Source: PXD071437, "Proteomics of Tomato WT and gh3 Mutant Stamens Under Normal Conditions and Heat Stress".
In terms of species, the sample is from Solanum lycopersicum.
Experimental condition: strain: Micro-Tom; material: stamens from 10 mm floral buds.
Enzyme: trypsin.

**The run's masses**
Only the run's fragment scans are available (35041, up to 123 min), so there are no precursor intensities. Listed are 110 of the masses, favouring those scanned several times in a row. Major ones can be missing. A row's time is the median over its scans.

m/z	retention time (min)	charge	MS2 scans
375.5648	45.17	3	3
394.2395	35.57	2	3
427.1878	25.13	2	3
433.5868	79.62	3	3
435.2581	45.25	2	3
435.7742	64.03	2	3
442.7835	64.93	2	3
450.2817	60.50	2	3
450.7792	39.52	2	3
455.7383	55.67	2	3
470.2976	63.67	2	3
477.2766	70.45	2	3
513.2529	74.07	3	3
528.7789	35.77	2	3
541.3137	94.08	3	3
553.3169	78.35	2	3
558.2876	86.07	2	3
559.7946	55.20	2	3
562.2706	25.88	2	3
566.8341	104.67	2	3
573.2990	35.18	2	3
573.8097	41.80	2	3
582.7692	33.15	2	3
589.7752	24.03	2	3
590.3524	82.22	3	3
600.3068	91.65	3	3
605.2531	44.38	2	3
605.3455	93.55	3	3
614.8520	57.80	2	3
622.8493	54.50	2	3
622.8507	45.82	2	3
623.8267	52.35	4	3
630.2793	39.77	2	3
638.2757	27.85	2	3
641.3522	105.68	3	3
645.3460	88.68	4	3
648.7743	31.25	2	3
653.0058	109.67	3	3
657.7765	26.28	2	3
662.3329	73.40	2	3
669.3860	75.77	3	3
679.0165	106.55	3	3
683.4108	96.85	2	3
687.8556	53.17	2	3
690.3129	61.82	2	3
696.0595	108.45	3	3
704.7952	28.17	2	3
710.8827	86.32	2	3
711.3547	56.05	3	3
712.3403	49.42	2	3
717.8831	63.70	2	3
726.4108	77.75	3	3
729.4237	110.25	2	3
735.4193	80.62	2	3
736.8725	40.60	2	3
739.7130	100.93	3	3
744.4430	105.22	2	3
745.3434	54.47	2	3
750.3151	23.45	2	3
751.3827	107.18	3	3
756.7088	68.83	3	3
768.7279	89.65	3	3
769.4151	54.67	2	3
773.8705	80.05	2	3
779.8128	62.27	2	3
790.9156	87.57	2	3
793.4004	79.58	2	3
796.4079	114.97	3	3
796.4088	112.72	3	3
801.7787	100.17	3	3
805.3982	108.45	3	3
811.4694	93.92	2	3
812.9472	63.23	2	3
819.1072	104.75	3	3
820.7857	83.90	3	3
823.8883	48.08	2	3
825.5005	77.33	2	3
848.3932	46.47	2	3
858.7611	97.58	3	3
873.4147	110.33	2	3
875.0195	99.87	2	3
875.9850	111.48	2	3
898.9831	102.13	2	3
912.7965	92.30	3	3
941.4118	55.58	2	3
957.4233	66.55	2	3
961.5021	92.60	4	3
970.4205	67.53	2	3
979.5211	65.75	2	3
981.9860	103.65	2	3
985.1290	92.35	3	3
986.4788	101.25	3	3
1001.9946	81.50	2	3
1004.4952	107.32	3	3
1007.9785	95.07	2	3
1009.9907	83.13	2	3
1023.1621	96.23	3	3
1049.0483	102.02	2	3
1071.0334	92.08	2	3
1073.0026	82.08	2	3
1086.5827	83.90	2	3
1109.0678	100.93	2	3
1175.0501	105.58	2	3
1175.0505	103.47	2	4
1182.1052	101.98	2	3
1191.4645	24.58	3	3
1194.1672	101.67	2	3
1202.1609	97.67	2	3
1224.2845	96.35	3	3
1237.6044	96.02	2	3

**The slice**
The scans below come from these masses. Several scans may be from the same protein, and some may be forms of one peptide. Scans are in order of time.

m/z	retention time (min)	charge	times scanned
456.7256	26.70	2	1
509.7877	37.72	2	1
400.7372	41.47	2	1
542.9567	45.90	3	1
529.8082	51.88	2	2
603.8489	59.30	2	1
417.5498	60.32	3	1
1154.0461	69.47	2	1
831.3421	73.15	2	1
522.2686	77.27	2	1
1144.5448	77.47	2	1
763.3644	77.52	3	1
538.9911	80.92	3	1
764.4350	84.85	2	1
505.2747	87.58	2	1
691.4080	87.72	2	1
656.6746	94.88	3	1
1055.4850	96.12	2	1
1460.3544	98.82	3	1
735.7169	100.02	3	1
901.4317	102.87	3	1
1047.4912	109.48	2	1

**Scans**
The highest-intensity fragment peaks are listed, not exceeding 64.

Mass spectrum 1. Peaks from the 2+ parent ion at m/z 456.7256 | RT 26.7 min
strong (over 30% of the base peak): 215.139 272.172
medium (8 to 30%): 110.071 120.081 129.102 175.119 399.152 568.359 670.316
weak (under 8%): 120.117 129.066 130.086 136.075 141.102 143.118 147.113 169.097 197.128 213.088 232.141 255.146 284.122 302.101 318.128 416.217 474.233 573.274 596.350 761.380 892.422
Interpretation: EIPADDPR (moderate)
Fragment assignments:
| m/z | ion |
|---|---|
| 141.10 | internal-PA-CO |
| 169.10 | internal-PA |
| 175.12 | y1 |
| 213.09 | internal-DP |
| 215.14 | a2 |
| 255.15 | y2-NH3 |
| 272.17 | y2 |
| 284.12 | internal-PAD |
| 302.10 | internal-ADD |
| 399.15 | internal-PADD |
| 573.27 | y5 |
| 670.32 | y6 |

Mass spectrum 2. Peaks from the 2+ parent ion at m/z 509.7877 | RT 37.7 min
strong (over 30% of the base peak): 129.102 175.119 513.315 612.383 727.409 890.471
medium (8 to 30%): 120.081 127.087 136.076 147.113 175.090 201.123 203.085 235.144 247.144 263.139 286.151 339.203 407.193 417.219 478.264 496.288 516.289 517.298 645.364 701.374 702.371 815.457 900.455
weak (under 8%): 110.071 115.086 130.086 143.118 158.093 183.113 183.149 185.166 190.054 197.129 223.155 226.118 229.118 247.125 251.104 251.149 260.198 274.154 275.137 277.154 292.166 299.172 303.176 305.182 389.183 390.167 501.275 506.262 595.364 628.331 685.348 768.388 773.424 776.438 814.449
Interpretation: KYDVPLQR (very strong)
Fragment assignments:
| m/z | ion |
|---|---|
| 136.08 | immonium Y |
| 158.09 | y1-NH3 |
| 175.12 | y1 |
| 197.13 | internal-VP |
| 274.15 | b2-H2O |
| 275.14 | b2-NH3 |
| 286.15 | y2-NH3 |
| 292.17 | b2 |
| 303.18 | y2 |
| 339.20 | internal-PLQ |
| 389.18 | b3-H2O |
| 390.17 | b3-NH3 |
| 407.19 | b3 |
| 478.26 | a4 |
| 496.29 | y4-NH3 |
| 501.28 | prec-NH3++ |
| 506.26 | b4 |
| 513.32 | y4 |
| 612.38 | y5 |
| 727.41 | y6 |
| 890.47 | y7 |

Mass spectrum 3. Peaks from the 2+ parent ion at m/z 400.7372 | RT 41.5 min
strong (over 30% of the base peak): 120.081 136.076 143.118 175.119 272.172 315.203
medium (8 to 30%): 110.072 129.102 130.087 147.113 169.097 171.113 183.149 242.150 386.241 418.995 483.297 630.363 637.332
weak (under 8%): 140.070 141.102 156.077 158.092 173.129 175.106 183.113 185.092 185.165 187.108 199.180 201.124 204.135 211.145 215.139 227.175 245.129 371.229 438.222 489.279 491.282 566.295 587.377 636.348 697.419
Interpretation: AVFPAPAK (very strong)
Fragment assignments:
| m/z | ion |
|---|---|
| 120.08 | immonium F |
| 129.10 | y1-H2O |
| 130.09 | y1-NH3 |
| 141.10 | internal-PA-CO |
| 143.12 | a2 |
| 147.11 | y1 |
| 169.10 | internal-PA |
| 171.11 | b2 |
| 201.12 | y2-NH3 |
| 242.15 | y5++ |
| 245.13 | internal-FP |
| 315.20 | y3 |
| 386.24 | y4 |
| 483.30 | y5 |
| 630.36 | y6 |
| 636.35 | b7-H2O |

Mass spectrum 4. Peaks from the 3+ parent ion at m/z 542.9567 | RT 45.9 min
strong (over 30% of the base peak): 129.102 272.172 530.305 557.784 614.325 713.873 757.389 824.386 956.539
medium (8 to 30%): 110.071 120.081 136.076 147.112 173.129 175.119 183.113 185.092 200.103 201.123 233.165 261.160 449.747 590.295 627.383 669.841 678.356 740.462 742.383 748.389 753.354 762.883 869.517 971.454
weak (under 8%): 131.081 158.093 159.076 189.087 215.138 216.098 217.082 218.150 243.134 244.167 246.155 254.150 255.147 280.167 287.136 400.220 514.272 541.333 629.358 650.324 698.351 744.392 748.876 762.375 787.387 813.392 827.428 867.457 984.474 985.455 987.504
Interpretation: LSAQISERPDLGNAR (very strong)
Fragment assignments:
| m/z | ion |
|---|---|
| 131.08 | internal-SA-CO |
| 158.09 | y1-NH3 |
| 159.08 | internal-SA |
| 173.13 | a2 |
| 175.12 | y1 |
| 183.11 | b2-H2O |
| 189.09 | internal-SE-CO |
| 200.10 | internal-AQ |
| 201.12 | b2 |
| 217.08 | internal-SE |
| 244.17 | a3 |
| 246.16 | y2 |
| 254.15 | b3-H2O |
| 287.14 | internal-SAQ |
| 400.22 | b4 |
| 449.75 | y8++ |
| 514.27 | y9++ |
| 530.31 | y5 |
| 557.78 | y10++ |
| 614.33 | y11++ |
| 669.84 | y12-NH3++ |
| 678.36 | y12++ |
| 713.87 | y13++ |
| 742.38 | y7 |
| 748.39 | y14-H2O++ |
| 748.88 | y14-NH3++ |
| 757.39 | y14++ |

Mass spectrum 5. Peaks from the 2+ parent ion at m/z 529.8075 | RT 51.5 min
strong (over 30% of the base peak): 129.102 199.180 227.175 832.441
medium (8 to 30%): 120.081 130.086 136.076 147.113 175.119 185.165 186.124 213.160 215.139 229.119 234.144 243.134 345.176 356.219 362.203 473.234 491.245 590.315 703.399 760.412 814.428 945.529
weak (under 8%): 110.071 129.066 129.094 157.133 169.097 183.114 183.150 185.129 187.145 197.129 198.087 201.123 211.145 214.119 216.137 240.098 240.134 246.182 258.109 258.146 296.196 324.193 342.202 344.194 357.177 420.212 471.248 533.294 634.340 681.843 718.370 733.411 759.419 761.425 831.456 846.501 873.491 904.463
Interpretation: IIELVEQSK (very strong)
Fragment assignments:
| m/z | ion |
|---|---|
| 129.10 | y1-H2O |
| 130.09 | y1-NH3 |
| 147.11 | y1 |
| 185.17 | internal-LV-CO |
| 199.18 | a2 |
| 201.12 | internal-VE-CO |
| 213.16 | internal-LV |
| 215.14 | internal-IE-CO |
| 216.14 | y2-H2O |
| 227.18 | b2 |
| 229.12 | internal-VE |
| 234.14 | y2 |
| 240.10 | internal-EQ-H2O |
| 243.13 | internal-IE |
| 258.11 | internal-EQ |
| 324.19 | internal-ELV-H2O |
| 342.20 | internal-ELV |
| 344.19 | y3-H2O |
| 345.18 | y3-NH3 |
| 356.22 | b3 |
| 357.18 | internal-VEQ |
| 362.20 | y3 |
| 471.25 | internal-ELVE |
| 473.23 | y4-H2O |
| 491.25 | y4 |
| 590.32 | y5 |
| 703.40 | y6 |
| 814.43 | y7-H2O |
| 832.44 | y7 |
| 945.53 | y8 |
Looks chimeric with: NVIVTISADK, 2+, precursor 530.31. Ions: b2 214.12, y4 420.21, y5 533.29, y6 634.34, y7 733.41

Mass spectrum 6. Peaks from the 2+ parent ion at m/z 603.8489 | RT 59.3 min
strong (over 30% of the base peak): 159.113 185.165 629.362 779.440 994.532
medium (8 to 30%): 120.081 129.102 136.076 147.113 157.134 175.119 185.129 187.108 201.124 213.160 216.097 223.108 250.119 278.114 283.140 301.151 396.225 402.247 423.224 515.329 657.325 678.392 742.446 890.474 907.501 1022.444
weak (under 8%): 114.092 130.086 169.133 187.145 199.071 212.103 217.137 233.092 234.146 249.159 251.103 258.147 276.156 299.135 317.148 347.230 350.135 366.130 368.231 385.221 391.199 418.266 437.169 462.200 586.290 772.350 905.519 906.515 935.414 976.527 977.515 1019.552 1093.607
Interpretation: LVSQTYINLR (strong)
Fragment assignments:
| m/z | ion |
|---|---|
| 136.08 | immonium Y |
| 159.11 | internal-VS-CO |
| 175.12 | y1 |
| 185.17 | a2 |
| 187.11 | internal-VS |
| 213.16 | b2 |
| 216.10 | internal-SQ |
| 299.14 | internal-SQT-H2O |
| 317.15 | internal-SQT |
| 385.22 | y3-NH3 |
| 391.20 | internal-YIN |
| 402.25 | y3 |
| 515.33 | y4 |
| 678.39 | y5 |
| 779.44 | y6 |
| 890.47 | y7-NH3 |
| 907.50 | y7 |
| 976.53 | y8-H2O |
| 977.52 | y8-NH3 |
| 994.53 | y8 |
| 1093.61 | y9 |
Looks chimeric with: LASYDAYFEK, 2+, precursor 603.79. Ions: y1 147.11, b2 185.13, y2 276.16, y3 423.22, y4 586.29, y5 657.33, y6 772.35, y7 935.41, y8 1022.44

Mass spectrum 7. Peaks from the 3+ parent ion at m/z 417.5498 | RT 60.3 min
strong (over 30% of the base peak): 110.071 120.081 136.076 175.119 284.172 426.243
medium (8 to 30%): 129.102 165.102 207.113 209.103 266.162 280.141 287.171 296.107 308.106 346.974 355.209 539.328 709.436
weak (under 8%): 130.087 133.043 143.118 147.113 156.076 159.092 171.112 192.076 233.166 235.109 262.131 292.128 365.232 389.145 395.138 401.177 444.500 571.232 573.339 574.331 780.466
Interpretation: FC[Carbamidomethyl]YAGLIAAHK (very strong)
Fragment assignments:
| m/z | ion |
|---|---|
| 110.07 | immonium H |
| 120.08 | immonium F |
| 129.10 | y1-H2O |
| 130.09 | y1-NH3 |
| 133.04 | immonium C(cam) |
| 136.08 | immonium Y |
| 143.12 | internal-GL-CO |
| 147.11 | y1 |
| 171.11 | internal-GL |
| 207.11 | internal-YA-CO |
| 209.10 | internal-AH |
| 235.11 | internal-YA |
| 266.16 | y2-H2O |
| 280.14 | internal-AAH |
| 284.17 | y2 |
| 292.13 | internal-YAG |
| 308.11 | b2 |
| 355.21 | y3 |
| 395.14 | internal-C[Carbamidomethyl]YA |
| 426.24 | y4 |
| 539.33 | y5 |
| 709.44 | y7 |
| 780.47 | y8 |

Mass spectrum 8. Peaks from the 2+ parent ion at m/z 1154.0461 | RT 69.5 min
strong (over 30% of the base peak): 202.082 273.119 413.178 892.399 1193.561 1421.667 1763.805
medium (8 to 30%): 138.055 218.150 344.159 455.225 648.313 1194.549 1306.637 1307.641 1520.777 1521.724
Interpretation: SNAASIDQVDLSTLDEDESVAK (strong)
Fragment assignments:
| m/z | ion |
|---|---|
| 202.08 | b2 |
| 218.15 | y2 |
| 273.12 | b3 |
| 344.16 | b4 |
| 413.18 | b5-H2O |
| 648.31 | y6 |
| 892.40 | y8 |
| 1193.56 | y11 |
| 1306.64 | y12 |
| 1307.64 | y12 iso1 |
| 1421.67 | y13 |
| 1763.81 | y16 |

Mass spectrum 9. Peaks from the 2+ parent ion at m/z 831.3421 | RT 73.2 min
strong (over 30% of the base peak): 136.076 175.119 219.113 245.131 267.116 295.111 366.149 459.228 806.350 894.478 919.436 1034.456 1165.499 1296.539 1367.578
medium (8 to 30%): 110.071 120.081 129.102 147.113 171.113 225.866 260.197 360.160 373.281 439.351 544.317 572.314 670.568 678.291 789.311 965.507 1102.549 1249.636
Interpretation: YMAMMDLQEMNER (very strong)
Fragment assignments:
| m/z | ion |
|---|---|
| 136.08 | immonium Y |
| 175.12 | y1 |
| 267.12 | a2 |
| 295.11 | b2 |
| 360.16 | internal-MDL |
| 366.15 | b3 |
| 678.29 | y5 |
| 789.31 | y6-NH3 |
| 806.35 | y6 |
| 919.44 | y7 |
| 1034.46 | y8 |
| 1165.50 | y9 |
| 1296.54 | y10 |
| 1367.58 | y11 |

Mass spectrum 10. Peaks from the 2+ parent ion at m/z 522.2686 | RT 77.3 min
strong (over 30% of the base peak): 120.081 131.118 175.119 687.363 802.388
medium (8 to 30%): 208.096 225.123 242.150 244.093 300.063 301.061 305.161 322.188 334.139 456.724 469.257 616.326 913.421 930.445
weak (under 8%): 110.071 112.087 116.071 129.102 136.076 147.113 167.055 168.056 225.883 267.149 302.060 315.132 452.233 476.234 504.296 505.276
Interpretation: LQDAFFFR (very strong)
Fragment assignments:
| m/z | ion |
|---|---|
| 112.09 | immonium R-NH3 |
| 120.08 | immonium F |
| 175.12 | y1 |
| 225.12 | b2-NH3 |
| 242.15 | b2 |
| 244.09 | internal-QD |
| 305.16 | y2-NH3 |
| 315.13 | internal-QDA |
| 322.19 | y2 |
| 334.14 | internal-DAF |
| 452.23 | y3-NH3 |
| 456.72 | y7-H2O++ |
| 469.26 | y3 |
| 616.33 | y4 |
| 687.36 | y5 |
| 802.39 | y6 |
| 913.42 | y7-NH3 |
| 930.45 | y7 |

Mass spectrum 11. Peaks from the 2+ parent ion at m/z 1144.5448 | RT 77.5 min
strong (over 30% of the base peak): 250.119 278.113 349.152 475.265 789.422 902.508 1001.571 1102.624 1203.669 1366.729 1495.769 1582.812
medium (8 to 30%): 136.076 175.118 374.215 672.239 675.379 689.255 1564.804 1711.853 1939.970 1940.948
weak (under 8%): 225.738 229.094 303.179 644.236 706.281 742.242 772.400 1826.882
Interpretation: NYANNESEYTTVINSITAQR (very strong)
Fragment assignments:
| m/z | ion |
|---|---|
| 136.08 | immonium Y |
| 175.12 | y1 |
| 229.09 | internal-NN |
| 250.12 | a2 |
| 278.11 | b2 |
| 303.18 | y2 |
| 349.15 | b3 |
| 374.22 | y3 |
| 475.27 | y4 |
| 675.38 | y6 |
| 689.26 | b6-NH3 |
| 706.28 | b6 |
| 772.40 | y7-NH3 |
| 789.42 | y7 |
| 902.51 | y8 |
| 1001.57 | y9 |
| 1102.62 | y10 |
| 1203.67 | y11 |
| 1366.73 | y12 |
| 1495.77 | y13 |
| 1564.80 | y14-H2O |
| 1582.81 | y14 |
| 1711.85 | y15 |

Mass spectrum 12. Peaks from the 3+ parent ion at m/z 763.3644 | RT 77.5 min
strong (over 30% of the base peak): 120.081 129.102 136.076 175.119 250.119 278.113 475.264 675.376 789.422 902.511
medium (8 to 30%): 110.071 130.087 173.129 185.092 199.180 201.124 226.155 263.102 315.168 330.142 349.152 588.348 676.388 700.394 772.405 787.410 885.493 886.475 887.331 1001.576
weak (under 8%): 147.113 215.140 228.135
The same neutral mass as scan 11, at another charge and at about the same time. Recurring here: scan 11's b2, b3, y1, y4, y6, y7, y8 and y9.
Interpretation: NYANNESEYTTVINSITAQR (strong)
Fragment assignments:
| m/z | ion |
|---|---|
| 136.08 | immonium Y |
| 173.13 | internal-TV-CO |
| 175.12 | y1 |
| 201.12 | internal-TV |
| 215.14 | internal-IT |
| 228.14 | internal-IN |
| 250.12 | a2 |
| 278.11 | b2 |
| 315.17 | internal-INS |
| 349.15 | b3 |
| 475.26 | y4 |
| 588.35 | y5 |
| 675.38 | y6 |
| 772.41 | y7-NH3 |
| 789.42 | y7 |
| 885.49 | y8-NH3 |
| 902.51 | y8 |
| 1001.58 | y9 |

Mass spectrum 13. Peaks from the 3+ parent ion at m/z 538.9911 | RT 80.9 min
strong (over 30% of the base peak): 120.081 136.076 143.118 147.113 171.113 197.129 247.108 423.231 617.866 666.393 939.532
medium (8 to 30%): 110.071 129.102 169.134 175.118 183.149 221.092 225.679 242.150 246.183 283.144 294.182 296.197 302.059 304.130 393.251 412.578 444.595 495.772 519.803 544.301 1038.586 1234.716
Interpretation: GLLPPVVISHDLQVK (very strong)
Fragment assignments:
| m/z | ion |
|---|---|
| 110.07 | immonium H |
| 129.10 | y1-H2O |
| 143.12 | a2 |
| 147.11 | y1 |
| 171.11 | b2 |
| 246.18 | y2 |
| 294.18 | internal-PPV |
| 296.20 | internal-PVV |
| 393.25 | internal-PPVV |
| 444.60 | y12+++ |
| 519.80 | y9++ |
| 617.87 | y11++ |
| 666.39 | y12++ |
| 939.53 | y8 |
| 1038.59 | y9 |
| 1234.72 | y11 |

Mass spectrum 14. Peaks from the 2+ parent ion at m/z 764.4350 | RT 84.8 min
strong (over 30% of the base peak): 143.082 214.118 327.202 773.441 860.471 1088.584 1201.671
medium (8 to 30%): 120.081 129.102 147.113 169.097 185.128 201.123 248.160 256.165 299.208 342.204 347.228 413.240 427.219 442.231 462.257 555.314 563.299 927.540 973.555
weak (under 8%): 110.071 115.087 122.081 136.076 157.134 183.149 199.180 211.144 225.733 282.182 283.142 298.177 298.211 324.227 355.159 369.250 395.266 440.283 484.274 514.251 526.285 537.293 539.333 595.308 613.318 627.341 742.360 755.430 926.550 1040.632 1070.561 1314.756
Interpretation: AAALLDISPITDVTK (very strong)
Fragment assignments:
| m/z | ion |
|---|---|
| 115.09 | a2 |
| 129.10 | y1-H2O |
| 143.08 | b2 |
| 147.11 | y1 |
| 157.13 | internal-AL-CO |
| 183.15 | internal-PI-CO |
| 185.13 | internal-AL |
| 201.12 | internal-IS |
| 211.14 | internal-PI |
| 214.12 | b3 |
| 248.16 | y2 |
| 256.17 | internal-AAL |
| 298.18 | internal-ISP |
| 298.21 | internal-ALL |
| 299.21 | a4 |
| 327.20 | b4 |
| 342.20 | internal-LLD |
| 347.23 | y3 |
| 369.25 | internal-AALL |
| 413.24 | internal-ALLD |
| 427.22 | internal-PITD |
| 440.28 | b5 |
| 462.26 | y4 |
| 526.29 | internal-PITDV |
| 555.31 | b6 |
| 563.30 | y5 |
| 755.43 | b8 |
| 773.44 | y7 |
| 860.47 | y8 |
| 973.56 | y9 |
| 1088.58 | y10 |
| 1201.67 | y11 |
| 1314.76 | y12 |

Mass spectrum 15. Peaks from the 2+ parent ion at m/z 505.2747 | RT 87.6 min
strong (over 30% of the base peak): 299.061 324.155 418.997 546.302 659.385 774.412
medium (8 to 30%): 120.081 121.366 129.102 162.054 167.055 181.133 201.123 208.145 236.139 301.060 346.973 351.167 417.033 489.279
Interpretation: no reliable match

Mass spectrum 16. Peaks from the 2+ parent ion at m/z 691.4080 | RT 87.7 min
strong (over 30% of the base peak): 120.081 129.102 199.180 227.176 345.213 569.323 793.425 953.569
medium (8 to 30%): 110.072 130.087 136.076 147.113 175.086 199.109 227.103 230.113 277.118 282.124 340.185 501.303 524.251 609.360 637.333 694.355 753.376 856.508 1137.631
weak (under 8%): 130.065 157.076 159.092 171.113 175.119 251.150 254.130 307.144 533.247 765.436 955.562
Interpretation: no peptide assigned

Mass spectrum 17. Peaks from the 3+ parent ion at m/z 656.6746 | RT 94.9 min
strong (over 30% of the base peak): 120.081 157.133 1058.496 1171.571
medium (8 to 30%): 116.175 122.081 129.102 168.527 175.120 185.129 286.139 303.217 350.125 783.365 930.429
Interpretation: AILDVGEVLQFYDSDKR (strong)
Fragment assignments:
| m/z | ion |
|---|---|
| 120.08 | immonium F |
| 157.13 | a2 |
| 175.12 | y1 |
| 185.13 | b2 |
| 286.14 | internal-VGE |
| 303.22 | y2 |
| 783.37 | y6 |
| 930.43 | y7 |
| 1058.50 | y8 |
| 1171.57 | y9 |

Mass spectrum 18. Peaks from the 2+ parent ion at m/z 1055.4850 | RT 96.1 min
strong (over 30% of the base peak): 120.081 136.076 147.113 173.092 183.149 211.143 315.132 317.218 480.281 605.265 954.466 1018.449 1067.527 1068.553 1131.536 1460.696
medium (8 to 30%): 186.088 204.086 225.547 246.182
Interpretation: ATGQEYSELLDEFM[Oxidation]YAVK (strong)
Fragment assignments:
| m/z | ion |
|---|---|
| 120.08 | immonium F |
| 136.08 | immonium Y |
| 147.11 | y1 |
| 173.09 | b2 |
| 186.09 | internal-GQ |
| 246.18 | y2 |
| 315.13 | internal-GQE |
| 317.22 | y3 |
| 480.28 | y4 |
| 1018.45 | y8 |
| 1131.54 | y9 |
| 1460.70 | y12 |

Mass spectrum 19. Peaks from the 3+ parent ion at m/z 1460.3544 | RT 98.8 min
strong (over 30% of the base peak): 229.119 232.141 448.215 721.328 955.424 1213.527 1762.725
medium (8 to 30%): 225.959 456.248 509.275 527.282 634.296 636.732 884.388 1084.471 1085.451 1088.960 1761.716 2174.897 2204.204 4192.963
Interpretation: EVVQAMATFNEKPIIFALSNPTSQSEC[Carbamidomethyl]TAEEAYSWSEGR picked at isotope +1 (strong)
Fragment assignments:
| m/z | ion |
|---|---|
| 229.12 | b2 |
| 232.14 | y2 |
| 448.22 | y4 |
| 456.25 | b4 |
| 509.28 | b5-H2O |
| 527.28 | b5 |
| 634.30 | y5 |
| 721.33 | y6 |
| 884.39 | y7 |
| 955.42 | y8 |
| 1084.47 | y9 |
| 1213.53 | y10 |
| 1761.72 | y15 |
| 1762.73 | y15 iso1 |
| 2174.90 | y19 |

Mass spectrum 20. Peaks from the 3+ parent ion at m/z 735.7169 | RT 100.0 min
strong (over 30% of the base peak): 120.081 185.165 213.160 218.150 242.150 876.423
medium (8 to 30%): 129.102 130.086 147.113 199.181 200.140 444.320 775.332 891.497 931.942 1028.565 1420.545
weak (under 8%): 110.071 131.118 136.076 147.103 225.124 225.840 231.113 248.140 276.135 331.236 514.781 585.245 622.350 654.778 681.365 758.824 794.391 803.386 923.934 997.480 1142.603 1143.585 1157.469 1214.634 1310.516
Interpretation: VLIQFEDFANHNAFDLLAK (very strong)
Fragment assignments:
| m/z | ion |
|---|---|
| 110.07 | immonium H |
| 120.08 | immonium F |
| 129.10 | y1-H2O |
| 130.09 | y1-NH3 |
| 147.11 | y1 |
| 185.17 | a2 |
| 200.14 | y2-H2O |
| 213.16 | b2 |
| 218.15 | y2 |
| 242.15 | internal-IQ |
| 248.14 | internal-QF-CO |
| 276.14 | internal-QF |
| 331.24 | y3 |
| 444.32 | y4 |
| 514.78 | y9++ |
| 794.39 | y14-NH3++ |
| 876.42 | y15++ |
| 891.50 | y8 |
| 931.94 | y16-NH3++ |
| 1028.57 | y9 |
| 1142.60 | y10 |

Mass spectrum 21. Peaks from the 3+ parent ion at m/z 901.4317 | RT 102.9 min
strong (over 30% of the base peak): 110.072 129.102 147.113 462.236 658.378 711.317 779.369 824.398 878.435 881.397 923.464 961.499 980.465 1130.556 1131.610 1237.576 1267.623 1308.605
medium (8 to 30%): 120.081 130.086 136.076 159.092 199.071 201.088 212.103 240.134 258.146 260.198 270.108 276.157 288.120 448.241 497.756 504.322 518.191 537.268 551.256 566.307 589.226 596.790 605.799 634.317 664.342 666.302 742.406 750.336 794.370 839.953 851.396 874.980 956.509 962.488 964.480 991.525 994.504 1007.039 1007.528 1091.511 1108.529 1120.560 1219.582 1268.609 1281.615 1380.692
Interpretation: VHDDMLLVASEALAEQVSQENFEK (strong)
Fragment assignments:
| m/z | ion |
|---|---|
| 110.07 | immonium H |
| 120.08 | immonium F |
| 129.10 | y1-H2O |
| 130.09 | y1-NH3 |
| 147.11 | y1 |
| 201.09 | internal-EA |
| 258.15 | y2-H2O |
| 270.11 | internal-ASE-H2O |
| 276.16 | y2 |
| 288.12 | internal-ASE |
| 462.24 | b8++ |
| 497.76 | b9++ |
| 537.27 | y4 |
| 596.79 | b11-H2O++ |
| 605.80 | b11++ |
| 666.30 | y5 |
| 711.32 | b6 |
| 794.37 | y6 |
| 824.40 | b7 |
| 881.40 | y7 |
| 923.46 | b8 |
| 980.47 | y8 |
| 994.50 | b9 |
| 1091.51 | y9-NH3 |
| 1108.53 | y9 |
| 1237.58 | y10 |
| 1281.62 | b12 |
| 1308.61 | y11 |

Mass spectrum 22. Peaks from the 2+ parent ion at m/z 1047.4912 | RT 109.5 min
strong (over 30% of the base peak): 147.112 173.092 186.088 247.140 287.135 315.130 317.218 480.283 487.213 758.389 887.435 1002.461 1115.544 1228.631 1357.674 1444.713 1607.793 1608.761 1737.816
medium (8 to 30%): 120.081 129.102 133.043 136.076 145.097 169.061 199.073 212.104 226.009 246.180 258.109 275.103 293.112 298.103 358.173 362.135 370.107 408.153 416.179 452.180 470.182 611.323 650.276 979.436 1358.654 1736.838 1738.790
Compared with scan 18, the neutral mass is about 15.99 Da lighter. The peaks in common include scan 18's b2, y1, y2, y3 and y4. Shifted by that mass: scan 18's y8 to 1002.46, y9 to 1115.54, y12 to 1444.71.
Interpretation: ATGQEYSELLDEFMYAVK (very strong)
Fragment assignments:
| m/z | ion |
|---|---|
| 120.08 | immonium F |
| 129.10 | y1-H2O |
| 136.08 | immonium Y |
| 145.10 | a2 |
| 147.11 | y1 |
| 173.09 | b2 |
| 186.09 | internal-GQ |
| 212.10 | b3-H2O |
| 246.18 | y2 |
| 258.11 | internal-QE |
| 275.10 | internal-EY-H2O |
| 287.14 | internal-TGQ |
| 293.11 | internal-EY |
| 315.13 | internal-GQE |
| 317.22 | y3 |
| 358.17 | b4 |
| 416.18 | internal-TGQE |
| 470.18 | b5-NH3 |
| 480.28 | y4 |
| 487.21 | b5 |
| 611.32 | y5 |
| 650.28 | b6 |
| 758.39 | y6 |
| 887.44 | y7 |
| 979.44 | b9 |
| 1002.46 | y8 |
| 1115.54 | y9 |
| 1228.63 | y10 |
| 1357.67 | y11 |
| 1444.71 | y12 |

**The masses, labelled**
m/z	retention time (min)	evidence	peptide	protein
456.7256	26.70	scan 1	EIPADDPR (uncertain)	Pentacotripeptide-repeat region of PRORP domain-containing protein (A0A3Q7FF67), if the peptide is right
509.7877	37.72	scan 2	KYDVPLQR	ME1
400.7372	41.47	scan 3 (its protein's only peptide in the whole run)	AVFPAPAK	SIP1-3 (rests on one peptide)
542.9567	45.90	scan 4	LSAQISERPDLGNAR	Electron transfer flavoprotein subunit alpha (A0A3Q7J2E6)
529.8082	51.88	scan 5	IIELVEQSK	Pentacotripeptide-repeat region of PRORP domain-containing protein (A0A3Q7FF67)
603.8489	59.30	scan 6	LVSQTYINLR	Pentacotripeptide-repeat region of PRORP domain-containing protein (A0A3Q7FF67)
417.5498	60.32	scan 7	FC[Carbamidomethyl]YAGLIAAHK	Pentacotripeptide-repeat region of PRORP domain-containing protein (A0A3Q7FF67)
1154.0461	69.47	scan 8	SNAASIDQVDLSTLDEDESVAK	Electron transfer flavoprotein subunit alpha (A0A3Q7J2E6)
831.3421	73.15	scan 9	YMAMMDLQEMNER	ME1
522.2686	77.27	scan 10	LQDAFFFR	Pentacotripeptide-repeat region of PRORP domain-containing protein (A0A3Q7FF67)
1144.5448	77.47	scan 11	NYANNESEYTTVINSITAQR	Pentacotripeptide-repeat region of PRORP domain-containing protein (A0A3Q7FF67)
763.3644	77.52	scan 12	NYANNESEYTTVINSITAQR	Pentacotripeptide-repeat region of PRORP domain-containing protein (A0A3Q7FF67)
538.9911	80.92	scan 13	GLLPPVVISHDLQVK	ME1
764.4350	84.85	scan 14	AAALLDISPITDVTK	Electron transfer flavoprotein subunit alpha (A0A3Q7J2E6)
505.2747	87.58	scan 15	not assigned	-
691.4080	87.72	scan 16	not assigned	-
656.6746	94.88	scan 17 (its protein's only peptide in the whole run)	AILDVGEVLQFYDSDKR	C2 domain-containing protein (A0A3Q7FTR5) (rests on one peptide)
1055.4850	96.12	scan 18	ATGQEYSELLDEFM[Oxidation]YAVK	ME1
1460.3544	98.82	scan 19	EVVQAMATFNEKPIIFALSNPTSQSEC[Carbamidomethyl]TAEEAYSWSEGR picked at isotope +1	ME1
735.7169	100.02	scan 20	VLIQFEDFANHNAFDLLAK	ME1
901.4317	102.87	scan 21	VHDDMLLVASEALAEQVSQENFEK	ME1
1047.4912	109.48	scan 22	ATGQEYSELLDEFMYAVK	ME1

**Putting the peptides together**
- Scans 2, 9, 13, 18, 19, 20, 21 and 22: 7 peptides of Malic enzyme (ME1, A0A3Q7JAV3). These scans cover residues 128-142, 150-170, 302-319, 326-344, 477-515 and 560-583 of its 640 residues.
- Scans 4, 8 and 14: 3 peptides of Electron transfer flavoprotein subunit alpha (A0A3Q7J2E6). These scans cover residues 148-162, 210-231 and 237-251 of its 369 residues.
- Scans 5, 6, 7, 10, 11 and 12: 5 peptides of Pentacotripeptide-repeat region of PRORP domain-containing protein (LOC101251825, A0A3Q7FF67). These scans cover residues 34-53, 90-97, 180-190, 203-211 and 423-432 of its 437 residues. Scan 1 may belong here too.